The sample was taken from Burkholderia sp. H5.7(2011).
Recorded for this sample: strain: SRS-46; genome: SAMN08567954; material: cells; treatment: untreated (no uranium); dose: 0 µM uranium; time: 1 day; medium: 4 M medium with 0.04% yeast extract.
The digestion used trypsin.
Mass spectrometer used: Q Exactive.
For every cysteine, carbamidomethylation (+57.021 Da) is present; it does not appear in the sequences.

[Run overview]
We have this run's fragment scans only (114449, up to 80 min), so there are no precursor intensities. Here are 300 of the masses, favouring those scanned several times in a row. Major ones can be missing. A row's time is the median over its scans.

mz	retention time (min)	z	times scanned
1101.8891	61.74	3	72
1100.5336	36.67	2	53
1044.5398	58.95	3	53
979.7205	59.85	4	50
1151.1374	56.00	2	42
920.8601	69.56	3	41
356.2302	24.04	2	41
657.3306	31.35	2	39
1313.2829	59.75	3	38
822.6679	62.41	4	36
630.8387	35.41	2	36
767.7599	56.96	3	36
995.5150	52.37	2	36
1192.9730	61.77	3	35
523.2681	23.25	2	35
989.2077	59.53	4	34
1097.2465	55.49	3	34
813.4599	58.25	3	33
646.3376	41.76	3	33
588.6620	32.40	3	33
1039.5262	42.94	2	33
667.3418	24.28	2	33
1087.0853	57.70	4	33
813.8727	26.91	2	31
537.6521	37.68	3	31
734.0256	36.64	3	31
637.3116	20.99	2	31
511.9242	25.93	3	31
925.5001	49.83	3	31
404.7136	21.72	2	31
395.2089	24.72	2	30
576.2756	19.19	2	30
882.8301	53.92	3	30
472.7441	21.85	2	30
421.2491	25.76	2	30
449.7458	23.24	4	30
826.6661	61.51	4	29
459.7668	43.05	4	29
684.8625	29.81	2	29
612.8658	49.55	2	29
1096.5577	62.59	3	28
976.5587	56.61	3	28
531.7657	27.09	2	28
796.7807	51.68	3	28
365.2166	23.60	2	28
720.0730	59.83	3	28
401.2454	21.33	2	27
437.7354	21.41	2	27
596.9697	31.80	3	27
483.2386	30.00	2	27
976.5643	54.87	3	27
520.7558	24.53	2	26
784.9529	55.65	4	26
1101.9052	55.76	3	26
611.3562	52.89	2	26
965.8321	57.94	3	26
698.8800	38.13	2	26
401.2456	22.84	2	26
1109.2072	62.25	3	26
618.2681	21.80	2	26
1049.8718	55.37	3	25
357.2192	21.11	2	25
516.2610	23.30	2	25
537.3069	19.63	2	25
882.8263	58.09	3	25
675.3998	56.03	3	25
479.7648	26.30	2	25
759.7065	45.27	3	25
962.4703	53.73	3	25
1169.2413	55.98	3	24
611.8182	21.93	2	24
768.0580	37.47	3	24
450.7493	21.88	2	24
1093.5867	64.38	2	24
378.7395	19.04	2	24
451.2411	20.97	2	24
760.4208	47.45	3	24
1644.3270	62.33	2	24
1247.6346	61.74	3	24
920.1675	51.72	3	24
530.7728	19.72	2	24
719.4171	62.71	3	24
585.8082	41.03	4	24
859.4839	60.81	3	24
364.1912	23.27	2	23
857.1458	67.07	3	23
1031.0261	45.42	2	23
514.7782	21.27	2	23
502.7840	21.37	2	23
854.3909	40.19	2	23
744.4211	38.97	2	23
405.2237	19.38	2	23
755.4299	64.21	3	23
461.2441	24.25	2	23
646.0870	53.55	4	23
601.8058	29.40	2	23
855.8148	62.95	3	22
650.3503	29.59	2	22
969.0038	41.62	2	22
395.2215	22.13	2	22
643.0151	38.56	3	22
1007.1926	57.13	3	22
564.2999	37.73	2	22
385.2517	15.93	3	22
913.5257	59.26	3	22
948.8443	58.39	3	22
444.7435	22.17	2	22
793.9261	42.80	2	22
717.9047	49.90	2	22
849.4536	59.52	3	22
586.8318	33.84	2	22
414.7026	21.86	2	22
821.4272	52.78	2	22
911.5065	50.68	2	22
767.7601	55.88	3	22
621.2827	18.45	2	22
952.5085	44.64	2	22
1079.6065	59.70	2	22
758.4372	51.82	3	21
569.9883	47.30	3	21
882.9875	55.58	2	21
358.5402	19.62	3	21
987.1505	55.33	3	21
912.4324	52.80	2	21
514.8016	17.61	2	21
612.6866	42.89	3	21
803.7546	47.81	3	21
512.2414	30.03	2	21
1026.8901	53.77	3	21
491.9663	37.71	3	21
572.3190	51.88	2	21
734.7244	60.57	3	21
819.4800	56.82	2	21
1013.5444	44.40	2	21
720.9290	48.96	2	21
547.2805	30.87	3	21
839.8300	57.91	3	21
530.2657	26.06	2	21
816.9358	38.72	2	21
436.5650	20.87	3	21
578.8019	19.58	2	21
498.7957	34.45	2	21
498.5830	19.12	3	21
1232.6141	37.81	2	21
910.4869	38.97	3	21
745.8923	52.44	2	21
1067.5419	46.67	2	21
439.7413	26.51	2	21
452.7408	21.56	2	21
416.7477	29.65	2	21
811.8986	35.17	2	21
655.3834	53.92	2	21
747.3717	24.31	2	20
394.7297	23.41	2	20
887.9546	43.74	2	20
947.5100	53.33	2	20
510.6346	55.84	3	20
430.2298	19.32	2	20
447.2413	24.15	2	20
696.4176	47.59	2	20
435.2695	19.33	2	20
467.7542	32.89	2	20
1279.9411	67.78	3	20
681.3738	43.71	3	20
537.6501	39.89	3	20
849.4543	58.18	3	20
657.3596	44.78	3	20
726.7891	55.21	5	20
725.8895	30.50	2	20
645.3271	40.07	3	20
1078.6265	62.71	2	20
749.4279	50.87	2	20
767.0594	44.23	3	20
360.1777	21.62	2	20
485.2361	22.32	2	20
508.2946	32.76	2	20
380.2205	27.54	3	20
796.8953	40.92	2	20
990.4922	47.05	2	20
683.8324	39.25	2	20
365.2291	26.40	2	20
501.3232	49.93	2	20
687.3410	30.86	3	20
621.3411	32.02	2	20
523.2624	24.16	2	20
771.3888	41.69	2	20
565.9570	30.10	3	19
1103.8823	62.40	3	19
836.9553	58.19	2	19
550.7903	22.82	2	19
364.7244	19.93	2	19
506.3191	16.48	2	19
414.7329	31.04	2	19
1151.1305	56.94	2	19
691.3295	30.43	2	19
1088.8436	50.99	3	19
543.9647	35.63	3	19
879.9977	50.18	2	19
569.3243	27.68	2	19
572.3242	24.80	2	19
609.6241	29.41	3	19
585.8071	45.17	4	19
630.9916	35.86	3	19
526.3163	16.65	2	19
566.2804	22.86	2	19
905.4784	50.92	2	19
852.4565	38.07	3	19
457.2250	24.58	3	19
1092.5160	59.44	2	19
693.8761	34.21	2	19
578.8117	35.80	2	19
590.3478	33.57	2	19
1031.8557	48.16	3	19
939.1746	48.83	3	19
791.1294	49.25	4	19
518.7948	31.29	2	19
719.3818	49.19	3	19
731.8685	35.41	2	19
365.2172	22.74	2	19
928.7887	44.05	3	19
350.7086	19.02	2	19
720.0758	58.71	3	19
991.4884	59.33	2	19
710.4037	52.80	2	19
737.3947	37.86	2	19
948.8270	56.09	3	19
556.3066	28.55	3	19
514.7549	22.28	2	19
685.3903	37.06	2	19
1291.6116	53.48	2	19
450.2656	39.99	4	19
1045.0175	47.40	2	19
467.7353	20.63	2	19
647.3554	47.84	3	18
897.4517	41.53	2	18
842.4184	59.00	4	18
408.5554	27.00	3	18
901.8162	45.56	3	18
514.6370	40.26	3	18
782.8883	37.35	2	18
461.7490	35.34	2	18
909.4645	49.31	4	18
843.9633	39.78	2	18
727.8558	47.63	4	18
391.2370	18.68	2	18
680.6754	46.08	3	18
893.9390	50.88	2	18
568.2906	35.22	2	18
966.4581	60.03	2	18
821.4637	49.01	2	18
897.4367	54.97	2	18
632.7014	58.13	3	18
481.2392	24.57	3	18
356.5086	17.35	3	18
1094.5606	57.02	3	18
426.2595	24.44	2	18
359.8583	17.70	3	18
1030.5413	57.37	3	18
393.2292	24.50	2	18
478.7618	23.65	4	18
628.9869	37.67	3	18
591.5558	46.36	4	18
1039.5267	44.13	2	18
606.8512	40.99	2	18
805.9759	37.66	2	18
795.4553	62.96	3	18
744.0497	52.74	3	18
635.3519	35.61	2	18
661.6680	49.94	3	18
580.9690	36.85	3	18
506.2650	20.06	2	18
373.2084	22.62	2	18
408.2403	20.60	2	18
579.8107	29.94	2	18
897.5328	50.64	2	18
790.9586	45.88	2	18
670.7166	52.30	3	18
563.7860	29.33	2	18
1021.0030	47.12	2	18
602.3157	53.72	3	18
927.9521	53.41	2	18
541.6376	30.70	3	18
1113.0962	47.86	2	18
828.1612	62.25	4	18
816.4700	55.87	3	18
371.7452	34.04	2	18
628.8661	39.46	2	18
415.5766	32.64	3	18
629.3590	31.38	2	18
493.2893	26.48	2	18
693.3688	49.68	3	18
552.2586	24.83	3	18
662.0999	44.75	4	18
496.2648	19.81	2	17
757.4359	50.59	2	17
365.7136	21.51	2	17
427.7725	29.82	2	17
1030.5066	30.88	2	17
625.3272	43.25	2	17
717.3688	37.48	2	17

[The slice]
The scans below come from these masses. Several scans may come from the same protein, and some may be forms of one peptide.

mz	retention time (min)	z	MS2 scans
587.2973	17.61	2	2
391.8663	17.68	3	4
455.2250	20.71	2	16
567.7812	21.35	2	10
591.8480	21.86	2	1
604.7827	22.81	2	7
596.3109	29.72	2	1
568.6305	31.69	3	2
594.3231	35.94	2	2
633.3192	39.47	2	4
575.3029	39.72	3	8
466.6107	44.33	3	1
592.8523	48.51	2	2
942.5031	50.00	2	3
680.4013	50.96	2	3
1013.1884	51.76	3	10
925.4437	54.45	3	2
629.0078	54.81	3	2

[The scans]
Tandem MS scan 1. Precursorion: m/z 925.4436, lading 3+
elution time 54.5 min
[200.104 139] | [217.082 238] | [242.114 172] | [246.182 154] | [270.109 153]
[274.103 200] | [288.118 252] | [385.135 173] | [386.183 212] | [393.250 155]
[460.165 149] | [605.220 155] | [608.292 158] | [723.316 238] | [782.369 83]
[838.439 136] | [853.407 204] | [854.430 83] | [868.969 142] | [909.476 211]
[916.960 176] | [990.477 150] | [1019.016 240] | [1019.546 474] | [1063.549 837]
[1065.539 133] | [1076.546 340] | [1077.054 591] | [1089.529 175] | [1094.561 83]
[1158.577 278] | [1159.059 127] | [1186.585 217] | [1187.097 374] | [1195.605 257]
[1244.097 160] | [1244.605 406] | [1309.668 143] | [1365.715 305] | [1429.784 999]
Possible sequences:
#1 DATDGYDGGWVAHPGLVPIAMEEFVK	0.90
Protein: Malate synthase (VL15_22735, A0A0J5WH90, Burkholderia cepacia)
Ion assignments:
1429.784 y13
1063.549 y9
1077.054 y20^2 M+1
1244.605 y23^2 M+1
1187.097 y22^2 M+1
1076.546 y20^2
288.118 b3
1019.016 y19^2
217.082 internal TD
1186.585 y22^2
853.407 y7
274.103 internal TDG
385.135 b4-18
1244.097 y23^2
605.220 b6-18
393.250 y3
246.182 y2
270.109 b3-18
460.165 b5
868.969 y16^2
782.369 y6

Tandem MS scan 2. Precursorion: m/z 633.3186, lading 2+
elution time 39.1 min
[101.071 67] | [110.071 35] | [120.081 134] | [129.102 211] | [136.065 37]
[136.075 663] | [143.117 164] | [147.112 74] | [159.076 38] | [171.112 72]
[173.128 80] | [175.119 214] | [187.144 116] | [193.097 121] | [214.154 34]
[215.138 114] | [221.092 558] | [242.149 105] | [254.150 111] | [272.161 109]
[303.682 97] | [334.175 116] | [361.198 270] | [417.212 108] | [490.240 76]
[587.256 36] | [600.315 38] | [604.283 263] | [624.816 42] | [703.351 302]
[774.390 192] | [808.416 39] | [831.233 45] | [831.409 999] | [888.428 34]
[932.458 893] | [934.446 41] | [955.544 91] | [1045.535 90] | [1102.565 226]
Possible sequences:
#1 YGLTGAVNEWR	0.99
Protein: Lipoprotein (WT26_15150, A0A1B4PTL9, Burkholderia cepacia)
Ion assignments:
831.409 y7
932.458 y8
136.075 imm Y
221.092 b2
703.351 y5
361.198 y2
604.283 y4
1102.565 y10
175.119 y1
774.390 y6
143.117 internal GL-28
193.097 a2
187.144 internal LT-28
334.175 b3
215.138 internal LT
254.150 internal GLT-18
272.161 internal GLT
417.212 b4-18
1045.535 y9
490.240 y3
171.112 internal GL
159.076 internal TG
587.256 y4-17

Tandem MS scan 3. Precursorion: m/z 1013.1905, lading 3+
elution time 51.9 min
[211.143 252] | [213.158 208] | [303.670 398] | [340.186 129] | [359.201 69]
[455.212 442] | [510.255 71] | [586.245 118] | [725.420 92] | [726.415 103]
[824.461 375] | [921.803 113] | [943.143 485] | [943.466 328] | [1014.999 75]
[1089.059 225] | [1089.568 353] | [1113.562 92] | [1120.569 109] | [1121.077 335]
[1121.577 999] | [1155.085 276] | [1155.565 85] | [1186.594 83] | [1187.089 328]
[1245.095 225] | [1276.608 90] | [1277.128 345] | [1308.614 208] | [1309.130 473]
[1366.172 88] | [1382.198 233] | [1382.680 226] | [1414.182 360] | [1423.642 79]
Possible sequences: unknown

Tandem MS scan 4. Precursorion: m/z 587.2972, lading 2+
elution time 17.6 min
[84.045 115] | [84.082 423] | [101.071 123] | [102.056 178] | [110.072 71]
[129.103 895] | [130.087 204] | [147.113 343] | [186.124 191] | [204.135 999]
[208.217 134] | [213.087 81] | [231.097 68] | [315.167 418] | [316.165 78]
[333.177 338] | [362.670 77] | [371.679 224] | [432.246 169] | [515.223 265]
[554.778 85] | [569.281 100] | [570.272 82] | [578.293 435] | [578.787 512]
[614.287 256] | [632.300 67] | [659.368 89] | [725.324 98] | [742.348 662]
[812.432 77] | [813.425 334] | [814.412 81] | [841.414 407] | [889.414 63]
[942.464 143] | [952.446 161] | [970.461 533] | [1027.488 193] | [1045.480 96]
Possible sequences:
#1 QRDDVQVEGK	0.99
Protein: Malate synthase (VL15_22735, A0A0J5WH90, Burkholderia cepacia)
Ion assignments:
204.135 y2
129.103 y1-18
742.348 b6
970.461 b8
578.787 precursor-17^2
578.293 precursor-18^2
84.082 imm K-17
315.167 y3-18
841.414 b7
147.113 y1
333.177 y3
813.425 a7
515.223 b4
614.287 b5
371.679 b6^2
130.087 y1-17
1027.488 b9
186.124 y2-18
102.056 imm E
432.246 y4
952.446 b8-18
942.464 a8
101.071 a1
84.045 imm E-18
725.324 b6-17
659.368 y6
362.670 b6-18^2
889.414 y8

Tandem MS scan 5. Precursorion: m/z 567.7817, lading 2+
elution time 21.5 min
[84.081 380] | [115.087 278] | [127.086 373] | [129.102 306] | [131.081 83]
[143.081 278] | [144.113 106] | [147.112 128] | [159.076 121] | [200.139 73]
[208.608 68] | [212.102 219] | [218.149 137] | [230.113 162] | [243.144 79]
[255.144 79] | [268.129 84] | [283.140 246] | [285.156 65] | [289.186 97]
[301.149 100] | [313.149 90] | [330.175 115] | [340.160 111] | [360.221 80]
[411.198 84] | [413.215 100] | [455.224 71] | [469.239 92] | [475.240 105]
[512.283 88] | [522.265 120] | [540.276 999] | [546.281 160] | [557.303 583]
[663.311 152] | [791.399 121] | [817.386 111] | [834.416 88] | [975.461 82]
Possible sequences:
#1 AASADGIDRMK	0.65
Protein: L,D-transpeptidase (WL29_10170, A0A105A5N7, Burkholderia ubonensis), if the peptide is right
Ion assignments:
84.081 imm K-17
129.102 y1-18
115.087 a2
143.081 b2
283.140 b4-18
212.102 b3-18
230.113 b3
147.112 y1
817.386 y7-17
301.149 b4
834.416 y7
975.461 y9-17

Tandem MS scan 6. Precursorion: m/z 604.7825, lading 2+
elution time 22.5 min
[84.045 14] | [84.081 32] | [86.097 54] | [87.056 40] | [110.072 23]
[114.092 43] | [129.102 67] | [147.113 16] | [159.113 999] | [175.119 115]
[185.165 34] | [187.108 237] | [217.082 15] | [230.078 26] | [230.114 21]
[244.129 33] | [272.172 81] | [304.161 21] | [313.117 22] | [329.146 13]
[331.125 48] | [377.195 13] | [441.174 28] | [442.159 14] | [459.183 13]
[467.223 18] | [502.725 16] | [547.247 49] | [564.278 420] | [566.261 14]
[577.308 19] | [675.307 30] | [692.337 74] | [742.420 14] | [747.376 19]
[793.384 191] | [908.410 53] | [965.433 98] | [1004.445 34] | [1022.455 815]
Possible sequences:
#1 SVGGS(+27.99)TQPYER	0.90
Protein: a variant or close relative of Malate synthase (VL15_22735, A0A0J5WH90, Burkholderia cepacia)
Ion assignments:
159.113 a2
1022.455 y9
564.278 y4
187.108 b2
793.384 y6
175.119 y1
965.433 y8
692.337 y5
908.410 y7
547.247 y4-17
331.125 internal GGS(+27.99)T
1004.445 y9-18
244.129 b3
675.307 y5-17
230.078 internal GGS(+27.99)
304.161 y2
230.114 internal TQ
467.223 y3
502.725 y9-18^2
217.082 internal S(+27.99)T
84.045 imm E-18
329.146 internal VGGS(+27.99)

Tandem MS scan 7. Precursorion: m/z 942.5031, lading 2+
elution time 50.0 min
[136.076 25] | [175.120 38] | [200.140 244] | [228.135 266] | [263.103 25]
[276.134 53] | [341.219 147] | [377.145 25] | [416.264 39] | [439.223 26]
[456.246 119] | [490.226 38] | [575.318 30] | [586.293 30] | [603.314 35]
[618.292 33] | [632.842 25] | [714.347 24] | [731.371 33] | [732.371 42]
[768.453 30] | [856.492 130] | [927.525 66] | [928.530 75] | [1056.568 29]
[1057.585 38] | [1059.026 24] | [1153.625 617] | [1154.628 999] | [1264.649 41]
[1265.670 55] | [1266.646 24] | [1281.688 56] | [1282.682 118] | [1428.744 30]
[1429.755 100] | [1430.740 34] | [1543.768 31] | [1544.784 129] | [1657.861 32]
Possible sequences:
#1 NLLDFQPEAPITEAGLR	0.99
Protein: Malate synthase (VL15_22735, A0A0J5WH90, Burkholderia cepacia)
Ion assignments:
1153.625 y11
228.135 b2
200.140 a2
341.219 b3
856.492 y8
456.246 b4
928.530 y9 M+1
927.525 y9
1281.688 y12
276.134 internal FQ
1264.649 y12-17
416.264 y4
175.120 y1
603.314 b5
731.371 b6
1543.768 y14
1428.744 y13
586.293 b5-17
575.318 a5
1056.568 y10
439.223 b4-17
263.103 internal DF
714.347 b6-17

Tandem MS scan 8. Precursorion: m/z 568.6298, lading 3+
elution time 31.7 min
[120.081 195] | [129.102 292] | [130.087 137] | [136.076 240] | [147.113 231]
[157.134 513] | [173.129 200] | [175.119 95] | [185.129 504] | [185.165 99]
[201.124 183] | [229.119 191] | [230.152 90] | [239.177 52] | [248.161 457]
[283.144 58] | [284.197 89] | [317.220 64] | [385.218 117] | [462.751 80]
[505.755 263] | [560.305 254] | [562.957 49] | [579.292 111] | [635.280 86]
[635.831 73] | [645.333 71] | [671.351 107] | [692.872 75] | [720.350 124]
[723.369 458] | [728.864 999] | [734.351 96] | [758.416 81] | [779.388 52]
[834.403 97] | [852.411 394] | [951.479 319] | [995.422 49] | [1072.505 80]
Possible sequences:
#1 RLDAGERPDFLADTK	0.99
Protein: Malate synthase (VL15_22735, A0A0J5WH90, Burkholderia cepacia)
Ion assignments:
728.864 b13^2
248.161 y2
129.102 y1-18
505.755 b9^2
147.113 y1
120.081 imm F
130.087 y1-17
720.350 b13-17^2
385.218 b3
579.292 b10^2
671.351 b12^2
230.152 y2-18
635.831 b11^2
779.388 b14^2
562.957 precursor-17^3
Probable co-eluting peptide: ALVEYGADAVK (2+, m/z 568.31): b2 185.129, b3 284.197, y3 317.220, y6 560.305, y7 723.369, y8 852.411, y9 951.479

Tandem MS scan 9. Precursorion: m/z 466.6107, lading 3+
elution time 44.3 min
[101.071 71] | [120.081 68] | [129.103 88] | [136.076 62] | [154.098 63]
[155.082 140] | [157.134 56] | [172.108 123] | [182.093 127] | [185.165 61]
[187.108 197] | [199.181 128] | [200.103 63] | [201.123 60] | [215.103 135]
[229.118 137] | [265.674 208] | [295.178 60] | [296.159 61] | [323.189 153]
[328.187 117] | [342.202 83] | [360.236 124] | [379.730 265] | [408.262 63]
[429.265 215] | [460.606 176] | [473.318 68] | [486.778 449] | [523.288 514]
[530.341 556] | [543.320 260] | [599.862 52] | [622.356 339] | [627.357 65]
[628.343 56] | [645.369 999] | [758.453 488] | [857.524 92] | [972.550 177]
Possible sequences: no reliable match

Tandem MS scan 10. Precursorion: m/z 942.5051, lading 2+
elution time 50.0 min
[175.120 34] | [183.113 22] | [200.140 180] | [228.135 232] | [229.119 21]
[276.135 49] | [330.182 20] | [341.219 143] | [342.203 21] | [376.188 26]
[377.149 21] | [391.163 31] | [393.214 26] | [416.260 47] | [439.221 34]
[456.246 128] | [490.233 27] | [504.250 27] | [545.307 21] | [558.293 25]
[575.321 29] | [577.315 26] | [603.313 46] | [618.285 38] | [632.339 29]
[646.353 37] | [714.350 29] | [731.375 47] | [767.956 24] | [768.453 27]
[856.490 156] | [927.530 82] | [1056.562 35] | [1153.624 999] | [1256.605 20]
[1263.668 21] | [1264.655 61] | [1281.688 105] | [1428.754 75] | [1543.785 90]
Same precursor as scan 7 and at about the same time. Recurring here: that scan's y4, y8, y9, y10, y11, y12, y13 and y14.
Possible sequences:
#1 NLLDFQPEAPITEAGLR	0.99
Protein: Malate synthase (VL15_22735, A0A0J5WH90, Burkholderia cepacia)
Ion assignments:
1153.624 y11
228.135 b2
200.140 a2
856.490 y8
341.219 b3
456.246 b4
1281.688 y12
1543.785 y14
927.530 y9
1428.754 y13
1264.655 y12-17
276.135 internal FQ
731.375 b6
416.260 y4
603.313 b5
646.353 y6
1056.562 y10
175.120 y1
439.221 b4-17
391.163 internal DFQ
714.350 b6-17
632.339 y12-18^2
575.321 a5
504.250 internal LDFQ
376.188 internal LDF
577.315 y11^2
342.203 internal LLD
229.119 internal LD
1263.668 y12-18
545.307 y5

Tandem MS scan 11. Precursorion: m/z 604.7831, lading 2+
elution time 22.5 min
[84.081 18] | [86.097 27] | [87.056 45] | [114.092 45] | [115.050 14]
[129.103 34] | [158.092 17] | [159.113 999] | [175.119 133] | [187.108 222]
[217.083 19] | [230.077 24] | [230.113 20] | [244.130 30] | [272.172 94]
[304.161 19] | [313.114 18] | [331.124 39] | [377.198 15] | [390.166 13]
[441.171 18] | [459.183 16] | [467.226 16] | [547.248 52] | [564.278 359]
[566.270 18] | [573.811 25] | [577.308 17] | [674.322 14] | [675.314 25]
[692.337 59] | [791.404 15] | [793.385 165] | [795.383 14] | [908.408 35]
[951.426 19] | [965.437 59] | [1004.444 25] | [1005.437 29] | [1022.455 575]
The same precursor as scan 6 and at about the same time. The peaks in common include scan 6's y2, y3, y4, y5, y6, y7, y8 and y9.
Possible sequences:
#1 SVGGS(+27.99)TQPYER	0.90
Protein: a variant or close relative of Malate synthase (VL15_22735, A0A0J5WH90, Burkholderia cepacia)
Ion assignments:
159.113 a2
1022.455 y9
564.278 y4
187.108 b2
793.385 y6
175.119 y1
692.337 y5
965.437 y8
547.248 y4-17
87.056 internal GG-28
331.124 internal GGS(+27.99)T
908.408 y7
244.130 b3
1005.437 y9-17
1004.444 y9-18
675.314 y5-17
230.077 internal GGS(+27.99)
230.113 internal TQ
304.161 y2
217.083 internal S(+27.99)T
158.092 y1-17
467.226 y3
115.050 internal GG
674.322 y5-18
390.166 internal PYE

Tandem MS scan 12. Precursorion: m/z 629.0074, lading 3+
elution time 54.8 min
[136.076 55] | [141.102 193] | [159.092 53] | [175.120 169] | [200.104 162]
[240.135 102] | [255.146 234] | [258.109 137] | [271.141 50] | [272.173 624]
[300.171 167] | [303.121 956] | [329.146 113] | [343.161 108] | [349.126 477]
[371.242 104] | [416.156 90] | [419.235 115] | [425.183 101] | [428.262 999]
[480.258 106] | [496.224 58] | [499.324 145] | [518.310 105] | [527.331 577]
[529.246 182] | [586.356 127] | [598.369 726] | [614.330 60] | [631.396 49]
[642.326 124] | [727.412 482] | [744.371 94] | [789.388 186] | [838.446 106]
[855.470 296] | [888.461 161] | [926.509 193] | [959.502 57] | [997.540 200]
Possible sequences:
#1 LWNDIFVAAQEAVGVPR	0.99
Protein: Malate synthase (VL15_22735, A0A0J5WH90, Burkholderia cepacia)
Ion assignments:
428.262 y4
598.369 y6
272.173 y2
527.331 y5
727.412 y7
855.470 y8
255.146 y2-17
997.540 y10
926.509 y9
789.388 b6
529.246 b4
175.120 y1
300.171 b2
200.104 internal AQ
888.461 b7
258.109 internal QE
642.326 b5
419.235 y8-18^2
329.146 internal AQE
343.161 internal NDI
838.446 y8-17
371.242 y3
416.156 internal WND
614.330 a5
959.502 b8
159.092 imm W
271.141 internal AAQ

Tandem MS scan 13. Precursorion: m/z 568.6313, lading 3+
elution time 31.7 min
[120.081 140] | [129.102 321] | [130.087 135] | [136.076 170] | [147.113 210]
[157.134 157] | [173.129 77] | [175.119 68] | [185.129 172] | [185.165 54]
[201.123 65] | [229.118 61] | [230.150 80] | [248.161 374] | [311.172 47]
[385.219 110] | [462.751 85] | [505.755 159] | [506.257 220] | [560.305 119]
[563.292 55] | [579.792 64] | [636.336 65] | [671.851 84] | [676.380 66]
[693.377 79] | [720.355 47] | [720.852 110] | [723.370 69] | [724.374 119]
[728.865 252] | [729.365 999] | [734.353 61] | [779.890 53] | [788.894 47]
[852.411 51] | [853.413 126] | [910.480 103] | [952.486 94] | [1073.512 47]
Same precursor as scan 8 and at about the same time. Recurring here: that scan's b3, b9^2, b13^2, y1 and y2.
Possible sequences:
#1 RLDAGERPDFLADTK	0.90
Protein: Malate synthase (VL15_22735, A0A0J5WH90, Burkholderia cepacia)
Ion assignments:
248.161 y2
129.102 y1-18
728.865 b13^2
147.113 y1
505.755 b9^2
120.081 imm F
130.087 y1-17
385.219 b3
230.150 y2-18
720.355 b13-17^2

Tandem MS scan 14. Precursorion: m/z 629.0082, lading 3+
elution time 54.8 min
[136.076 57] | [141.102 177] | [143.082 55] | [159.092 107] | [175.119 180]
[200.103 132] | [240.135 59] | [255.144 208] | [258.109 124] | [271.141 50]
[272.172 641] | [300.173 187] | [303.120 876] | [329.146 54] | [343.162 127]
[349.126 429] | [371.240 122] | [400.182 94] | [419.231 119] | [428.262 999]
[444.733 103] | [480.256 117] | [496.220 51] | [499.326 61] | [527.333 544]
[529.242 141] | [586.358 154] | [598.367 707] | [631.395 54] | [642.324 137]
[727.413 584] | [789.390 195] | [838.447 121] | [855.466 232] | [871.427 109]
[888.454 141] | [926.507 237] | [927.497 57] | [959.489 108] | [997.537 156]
Same precursor as scan 12 and at about the same time. Shared peaks include scan 12's y3, y4, y5, y6, y7, y8, y9 and y10.
Possible sequences:
#1 LWNDIFVAAQEAVGVPR	0.99
Protein: Malate synthase (VL15_22735, A0A0J5WH90, Burkholderia cepacia)
Ion assignments:
428.262 y4
598.367 y6
272.172 y2
727.413 y7
527.333 y5
926.507 y9
855.466 y8
255.144 y2-17
789.390 b6
300.173 b2
175.119 y1
997.537 y10
888.454 b7
529.242 b4
642.324 b5
200.103 internal AQ
343.162 internal NDI
258.109 internal QE
371.240 y3
838.447 y8-17
419.231 y8-18^2
871.427 b7-17
959.489 b8
159.092 imm W
400.182 internal AAQE
143.082 internal AA
329.146 internal AQE
271.141 internal AAQ

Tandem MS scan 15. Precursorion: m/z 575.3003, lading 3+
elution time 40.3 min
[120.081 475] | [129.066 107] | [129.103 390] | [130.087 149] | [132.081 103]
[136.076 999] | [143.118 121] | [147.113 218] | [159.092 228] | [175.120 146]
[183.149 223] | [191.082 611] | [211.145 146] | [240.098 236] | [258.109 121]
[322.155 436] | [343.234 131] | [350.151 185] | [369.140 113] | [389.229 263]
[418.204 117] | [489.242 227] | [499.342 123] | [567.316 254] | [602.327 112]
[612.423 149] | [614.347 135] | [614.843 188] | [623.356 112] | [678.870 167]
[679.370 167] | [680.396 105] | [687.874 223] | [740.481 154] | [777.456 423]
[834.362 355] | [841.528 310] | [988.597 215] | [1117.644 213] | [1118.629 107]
Possible sequences:
#1 YWEQEFTQLRPVK	0.99
Protein: MerR family transcriptional regulator (VL15_06285, A0A0J6A5Z4, Burkholderia cepacia)
Ion assignments:
136.076 imm Y
120.081 imm F
322.155 a2
129.103 y1-18
841.528 y7
240.098 internal EQ-18
159.092 imm W
687.874 y11^2
147.113 y1
988.597 y8
1117.644 y9
614.843 y10-17^2
350.151 b2
679.370 y11-17^2
678.870 y11-18^2
740.481 y6
612.423 y5
130.087 y1-17
614.347 y10-18^2
343.234 y3
499.342 y4
258.109 internal EQ
623.356 y10^2
Probable co-eluting peptide: KAGEDFEGIPIYASVK (3+, m/z 575.30): y5 567.316, y6 680.396, y7 777.456, b8 834.362

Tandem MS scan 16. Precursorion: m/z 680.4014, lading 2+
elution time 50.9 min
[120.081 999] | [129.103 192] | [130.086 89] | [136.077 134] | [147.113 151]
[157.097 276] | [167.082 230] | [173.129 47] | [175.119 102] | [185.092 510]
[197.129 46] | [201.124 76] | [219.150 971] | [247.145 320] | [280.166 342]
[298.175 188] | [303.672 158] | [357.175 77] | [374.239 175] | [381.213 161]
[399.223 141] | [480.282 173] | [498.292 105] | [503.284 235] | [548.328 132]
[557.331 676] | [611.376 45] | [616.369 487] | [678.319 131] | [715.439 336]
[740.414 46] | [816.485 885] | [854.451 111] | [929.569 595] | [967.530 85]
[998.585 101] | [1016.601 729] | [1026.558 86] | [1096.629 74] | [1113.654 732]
Possible sequences:
#1 VFPSLTVLENLK	0.99
Protein: ABC transporter ATP-binding protein (livF, A0A2S8IKJ1, Burkholderia cepacia)
Ion assignments:
120.081 imm F
219.150 a2
816.485 y7
1113.654 y10
1016.601 y9
557.331 y10^2
929.569 y8
185.092 internal PS
616.369 y5
280.166 internal PSL-18
715.439 y6
247.145 b2
157.097 internal PS-28
503.284 y4
167.082 internal PS-18
129.103 y1-18
298.175 internal PSL
374.239 y3
147.113 y1
399.223 internal PSLT
548.328 y10-18^2
498.292 internal PSLTV
998.585 y9-18
130.086 y1-17
357.175 internal LEN
201.124 internal SL
1096.629 y10-17
173.129 internal SL-28
611.376 internal PSLTVL

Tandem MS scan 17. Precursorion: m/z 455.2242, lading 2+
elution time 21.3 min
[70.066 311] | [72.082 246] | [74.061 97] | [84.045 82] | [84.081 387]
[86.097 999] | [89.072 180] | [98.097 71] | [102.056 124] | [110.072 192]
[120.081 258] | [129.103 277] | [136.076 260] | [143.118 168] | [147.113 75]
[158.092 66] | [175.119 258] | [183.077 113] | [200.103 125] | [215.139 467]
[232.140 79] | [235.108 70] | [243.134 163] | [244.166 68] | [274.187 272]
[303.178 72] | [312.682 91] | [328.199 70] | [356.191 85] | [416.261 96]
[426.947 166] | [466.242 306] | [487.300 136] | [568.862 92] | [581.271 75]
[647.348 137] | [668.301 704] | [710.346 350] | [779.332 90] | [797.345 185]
Possible sequences:
#1 LQSDAYGR	0.90
Ion assignments:
86.097 imm L/I
668.301 y6
466.242 y4
136.076 imm Y
175.119 y1
779.332 y7-17
84.045 imm Q-17
232.140 y2
581.271 y5
158.092 y1-17

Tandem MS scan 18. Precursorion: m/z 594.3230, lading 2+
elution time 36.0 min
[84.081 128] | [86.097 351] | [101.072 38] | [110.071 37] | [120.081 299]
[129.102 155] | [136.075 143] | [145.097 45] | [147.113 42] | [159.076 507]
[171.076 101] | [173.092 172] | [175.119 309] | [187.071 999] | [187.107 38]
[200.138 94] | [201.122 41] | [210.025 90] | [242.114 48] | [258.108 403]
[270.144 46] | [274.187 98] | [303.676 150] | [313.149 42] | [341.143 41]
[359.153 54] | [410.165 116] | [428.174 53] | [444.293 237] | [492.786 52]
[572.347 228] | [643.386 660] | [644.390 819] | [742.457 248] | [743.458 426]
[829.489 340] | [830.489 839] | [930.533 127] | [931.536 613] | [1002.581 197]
Possible sequences:
#1 DAATSVAQGLVR	0.99
Protein: Lipoprotein (WT26_15150, A0A1B4PTL9, Burkholderia cepacia)
Ion assignments:
187.071 b2
643.386 y6
159.076 a2
258.108 b3
86.097 imm L/I
829.489 y8
175.119 y1
742.457 y7
444.293 y4
572.347 y5
173.092 internal AT
930.533 y9
274.187 y2
359.153 b4
428.174 b5-18
145.097 internal AT-28
341.143 b4-18
101.072 imm Q
187.107 internal SV

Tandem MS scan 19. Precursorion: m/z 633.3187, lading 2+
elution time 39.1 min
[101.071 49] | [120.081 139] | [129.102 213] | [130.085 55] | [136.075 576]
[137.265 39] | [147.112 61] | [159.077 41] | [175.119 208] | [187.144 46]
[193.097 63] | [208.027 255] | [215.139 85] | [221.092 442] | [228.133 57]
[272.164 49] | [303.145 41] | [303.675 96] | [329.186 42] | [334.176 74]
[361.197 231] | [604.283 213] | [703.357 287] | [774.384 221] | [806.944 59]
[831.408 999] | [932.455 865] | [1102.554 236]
The same precursor as scan 2 and at about the same time. Shared peaks include that scan's y1, y2, y4, y5, y6, y7, y8 and y10.
Possible sequences:
#1 YGLTGAVNEWR	0.99
Protein: Lipoprotein (WT26_15150, A0A1B4PTL9, Burkholderia cepacia)
Ion assignments:
831.408 y7
932.455 y8
136.075 imm Y
221.092 b2
703.357 y5
1102.554 y10
361.197 y2
774.384 y6
604.283 y4
175.119 y1
215.139 internal LT
334.176 b3
193.097 a2
228.133 internal GAV
187.144 internal LT-28
159.077 internal TG

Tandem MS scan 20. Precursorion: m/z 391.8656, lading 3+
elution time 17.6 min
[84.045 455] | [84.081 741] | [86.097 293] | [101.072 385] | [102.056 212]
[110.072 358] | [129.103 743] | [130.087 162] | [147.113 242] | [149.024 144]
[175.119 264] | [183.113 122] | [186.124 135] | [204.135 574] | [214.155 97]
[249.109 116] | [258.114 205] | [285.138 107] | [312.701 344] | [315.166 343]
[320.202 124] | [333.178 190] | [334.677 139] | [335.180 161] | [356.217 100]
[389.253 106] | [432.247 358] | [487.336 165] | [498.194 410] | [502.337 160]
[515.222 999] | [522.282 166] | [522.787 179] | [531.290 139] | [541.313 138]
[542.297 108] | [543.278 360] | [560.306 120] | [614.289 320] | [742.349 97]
Same neutral mass as scan 4, in a different charge state and at about the same time. The peaks in common include scan 4's b4, b5, b6, y1, y2, y3 and y4.
Possible sequences:
#1 QRDDVQVEGK	0.99
Protein: Malate synthase (VL15_22735, A0A0J5WH90, Burkholderia cepacia)
Ion assignments:
515.222 b4
129.103 y1-18
84.081 imm K-17
204.135 y2
84.045 imm E-18
498.194 b4-17
101.072 a1
543.278 y5-17
432.247 y4
315.166 y3-18
614.289 b5
147.113 y1
102.056 imm E
258.114 b4^2
333.178 y3
130.087 y1-17
186.124 y2-18
560.306 y5
249.109 b4-18^2
542.297 y5-18
742.349 b6

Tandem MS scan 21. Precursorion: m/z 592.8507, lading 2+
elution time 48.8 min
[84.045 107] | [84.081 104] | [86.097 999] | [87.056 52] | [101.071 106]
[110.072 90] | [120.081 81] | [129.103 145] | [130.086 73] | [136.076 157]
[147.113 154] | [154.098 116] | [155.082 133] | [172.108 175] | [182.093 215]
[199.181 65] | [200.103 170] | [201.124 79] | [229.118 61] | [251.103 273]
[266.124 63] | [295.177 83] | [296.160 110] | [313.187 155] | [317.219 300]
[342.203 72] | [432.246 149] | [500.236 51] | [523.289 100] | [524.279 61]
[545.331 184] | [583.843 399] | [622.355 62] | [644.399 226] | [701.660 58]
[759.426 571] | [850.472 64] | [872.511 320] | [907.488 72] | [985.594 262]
Possible sequences:
#1 QALLDVIDGLK	0.99
Protein: MerR family transcriptional regulator (VL15_06285, A0A0J6A5Z4, Burkholderia cepacia)
Ion assignments:
86.097 imm L/I
759.426 y7
583.843 precursor-18^2
872.511 y8
317.219 y3
985.594 y9
644.399 y6
182.093 b2-18
545.331 y5
172.108 a2
200.103 b2
313.187 b3
147.113 y1
432.246 y4
129.103 y1-18
296.160 b3-17
84.045 imm Q-17
101.071 a1
84.081 imm K-17
523.289 b5-18
295.177 b3-18
201.124 internal LD-28
130.086 y1-17
342.203 internal LLD
907.488 b9-18
850.472 b8-18
622.355 b6-18
229.118 internal LD

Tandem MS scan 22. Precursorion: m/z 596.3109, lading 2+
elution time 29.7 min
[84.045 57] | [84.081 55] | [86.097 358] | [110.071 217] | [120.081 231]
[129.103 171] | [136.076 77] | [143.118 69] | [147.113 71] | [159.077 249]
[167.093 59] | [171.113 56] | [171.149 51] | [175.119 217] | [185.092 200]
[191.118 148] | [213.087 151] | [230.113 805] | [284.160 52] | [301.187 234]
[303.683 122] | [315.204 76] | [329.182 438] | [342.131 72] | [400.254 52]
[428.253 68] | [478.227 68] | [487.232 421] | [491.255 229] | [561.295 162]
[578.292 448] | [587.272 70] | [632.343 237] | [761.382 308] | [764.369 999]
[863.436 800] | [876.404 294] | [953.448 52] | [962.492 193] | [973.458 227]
Possible sequences:
#1 TGAVVWSGTASR	0.99
Protein: Lipoprotein (WT26_15150, A0A1B4PTL9, Burkholderia cepacia)
Ion assignments:
764.369 y7
230.113 b3
863.436 y8
578.292 y6
329.182 b4
159.077 b2
301.187 a4
491.255 y5
175.119 y1
962.492 y9
143.118 internal AV-28
428.253 b5
171.113 internal AV
400.254 a5

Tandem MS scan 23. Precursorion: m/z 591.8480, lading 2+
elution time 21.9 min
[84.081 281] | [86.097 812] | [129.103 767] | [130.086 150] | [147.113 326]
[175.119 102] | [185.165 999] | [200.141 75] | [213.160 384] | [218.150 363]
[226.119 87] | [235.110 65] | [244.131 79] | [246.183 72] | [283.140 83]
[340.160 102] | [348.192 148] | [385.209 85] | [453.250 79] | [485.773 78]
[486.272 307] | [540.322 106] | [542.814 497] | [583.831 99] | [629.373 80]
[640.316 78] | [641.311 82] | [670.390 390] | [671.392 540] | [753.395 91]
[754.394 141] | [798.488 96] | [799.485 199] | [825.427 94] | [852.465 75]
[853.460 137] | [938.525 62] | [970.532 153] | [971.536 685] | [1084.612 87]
Possible sequences:
#1 VLGDKPNQIAK	0.99
Protein: Malate synthase (VL15_22735, A0A0J5WH90, Burkholderia cepacia)
Ion assignments:
185.165 a2
86.097 imm L/I
129.103 y1-18
670.390 y6
213.160 b2
218.150 y2
147.113 y1
84.081 imm K-17
970.532 y9
130.086 y1-17
340.160 internal PNQ
798.488 y7
385.209 b4
244.131 internal DK
453.250 internal PNQI
485.773 y9^2
852.465 b8
200.141 y2-18

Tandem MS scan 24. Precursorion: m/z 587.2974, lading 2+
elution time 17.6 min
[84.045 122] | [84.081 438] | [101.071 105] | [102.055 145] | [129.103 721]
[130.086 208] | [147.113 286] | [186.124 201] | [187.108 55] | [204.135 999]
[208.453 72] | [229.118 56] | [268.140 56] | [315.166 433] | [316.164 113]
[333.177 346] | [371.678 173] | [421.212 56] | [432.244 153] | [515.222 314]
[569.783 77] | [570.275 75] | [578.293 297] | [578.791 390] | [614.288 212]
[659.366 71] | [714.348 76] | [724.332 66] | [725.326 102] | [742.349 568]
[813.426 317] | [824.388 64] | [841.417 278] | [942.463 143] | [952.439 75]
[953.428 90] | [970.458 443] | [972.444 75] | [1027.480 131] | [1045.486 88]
The same precursor as scan 4 and at about the same time. Shared peaks include that scan's b7, b8, b9, y1, y2, y3, y4 and y6.
Possible sequences:
#1 QRDDVQVEGK	0.99
Protein: Malate synthase (VL15_22735, A0A0J5WH90, Burkholderia cepacia)
Ion assignments:
204.135 y2
129.103 y1-18
742.349 b6
970.458 b8
84.081 imm K-17
315.166 y3-18
578.791 precursor-18^2 M+1
333.177 y3
813.426 a7
515.222 b4
578.293 precursor-18^2
147.113 y1
841.417 b7
614.288 b5
130.086 y1-17
186.124 y2-18
371.678 b6^2
432.244 y4
102.055 imm E
942.463 a8
1027.480 b9
84.045 imm E-18
101.071 a1
725.326 b6-17
953.428 b8-17
714.348 a6
659.366 y6
724.332 b6-18
824.388 b7-17
268.140 b2-17
229.118 internal VE
421.212 b7^2
187.108 y2-17

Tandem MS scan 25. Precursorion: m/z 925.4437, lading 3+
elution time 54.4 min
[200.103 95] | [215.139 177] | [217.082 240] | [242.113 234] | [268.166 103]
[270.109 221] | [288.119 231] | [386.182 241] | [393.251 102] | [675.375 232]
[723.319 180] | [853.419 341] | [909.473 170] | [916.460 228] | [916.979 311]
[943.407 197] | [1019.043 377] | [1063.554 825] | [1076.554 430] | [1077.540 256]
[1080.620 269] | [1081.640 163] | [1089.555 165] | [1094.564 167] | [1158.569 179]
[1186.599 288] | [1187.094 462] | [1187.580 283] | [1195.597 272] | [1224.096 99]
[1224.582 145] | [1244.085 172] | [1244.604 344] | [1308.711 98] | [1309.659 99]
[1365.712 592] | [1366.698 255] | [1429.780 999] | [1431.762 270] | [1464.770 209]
Same precursor as scan 1 and at about the same time. The peaks in common include scan 1's b3, y3, y7, y9, y13, y20^2 and y22^2.
Possible sequences:
#1 DATDGYDGGWVAHPGLVPIAMEEFVK	0.90
Protein: Malate synthase (VL15_22735, A0A0J5WH90, Burkholderia cepacia)
Ion assignments:
1429.780 y13
1063.554 y9
1187.094 y22^2 M+1
1076.554 y20^2
1019.043 y19^2
853.419 y7
1186.599 y22^2
288.119 b3
270.109 b3-18
268.166 internal PGL
393.251 y3

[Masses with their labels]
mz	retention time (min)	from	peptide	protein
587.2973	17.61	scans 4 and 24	QRDDVQVEGK	Malate synthase (A0A0J5WH90)
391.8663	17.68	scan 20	QRDDVQVEGK	Malate synthase (A0A0J5WH90)
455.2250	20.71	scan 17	LQSDAYGR	-
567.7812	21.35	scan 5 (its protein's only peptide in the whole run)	AASADGIDRMK (uncertain)	L,D-transpeptidase (A0A105A5N7), if the peptide is right (rests on one peptide)
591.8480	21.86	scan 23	VLGDKPNQIAK	Malate synthase (A0A0J5WH90)
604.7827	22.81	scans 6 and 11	SVGGS(+27.99)TQPYER	a variant or close relative of Malate synthase (A0A0J5WH90)
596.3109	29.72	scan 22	TGAVVWSGTASR	Lipoprotein (A0A1B4PTL9)
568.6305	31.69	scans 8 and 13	RLDAGERPDFLADTK	Malate synthase (A0A0J5WH90)
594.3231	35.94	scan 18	DAATSVAQGLVR	Lipoprotein (A0A1B4PTL9)
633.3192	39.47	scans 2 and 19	YGLTGAVNEWR	Lipoprotein (A0A1B4PTL9)
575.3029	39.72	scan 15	YWEQEFTQLRPVK	MerR family transcriptional regulator (A0A0J6A5Z4)
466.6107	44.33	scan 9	unlabelled	-
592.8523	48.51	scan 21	QALLDVIDGLK	MerR family transcriptional regulator (A0A0J6A5Z4)
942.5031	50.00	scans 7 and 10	NLLDFQPEAPITEAGLR	Malate synthase (A0A0J5WH90)
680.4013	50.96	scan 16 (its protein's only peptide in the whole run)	VFPSLTVLENLK	livF (rests on one peptide)
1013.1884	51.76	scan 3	unlabelled	-
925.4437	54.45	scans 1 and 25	DATDGYDGGWVAHPGLVPIAMEEFVK	Malate synthase (A0A0J5WH90)
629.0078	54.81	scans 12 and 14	LWNDIFVAAQEAVGVPR	Malate synthase (A0A0J5WH90)

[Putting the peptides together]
- Scans 1, 4, 6, 7, 8, 10, 11, 12, 13, 14, 20, 23, 24 and 25: 7 peptides of Malate synthase (VL15_22735, A0A0J5WH90, Burkholderia cepacia) or of its close relatives.
- Scans 2, 18, 19 and 22: 3 peptides of Lipoprotein (WT26_15150, A0A1B4PTL9, Burkholderia cepacia). These scans cover residues 132-142, 164-175 and 181-192 of its 208 residues.
- Scans 15 and 21: 2 peptides of MerR family transcriptional regulator (VL15_06285, A0A0J6A5Z4, Burkholderia cepacia). These scans cover residues 37-49 and 126-136 of its 138 residues.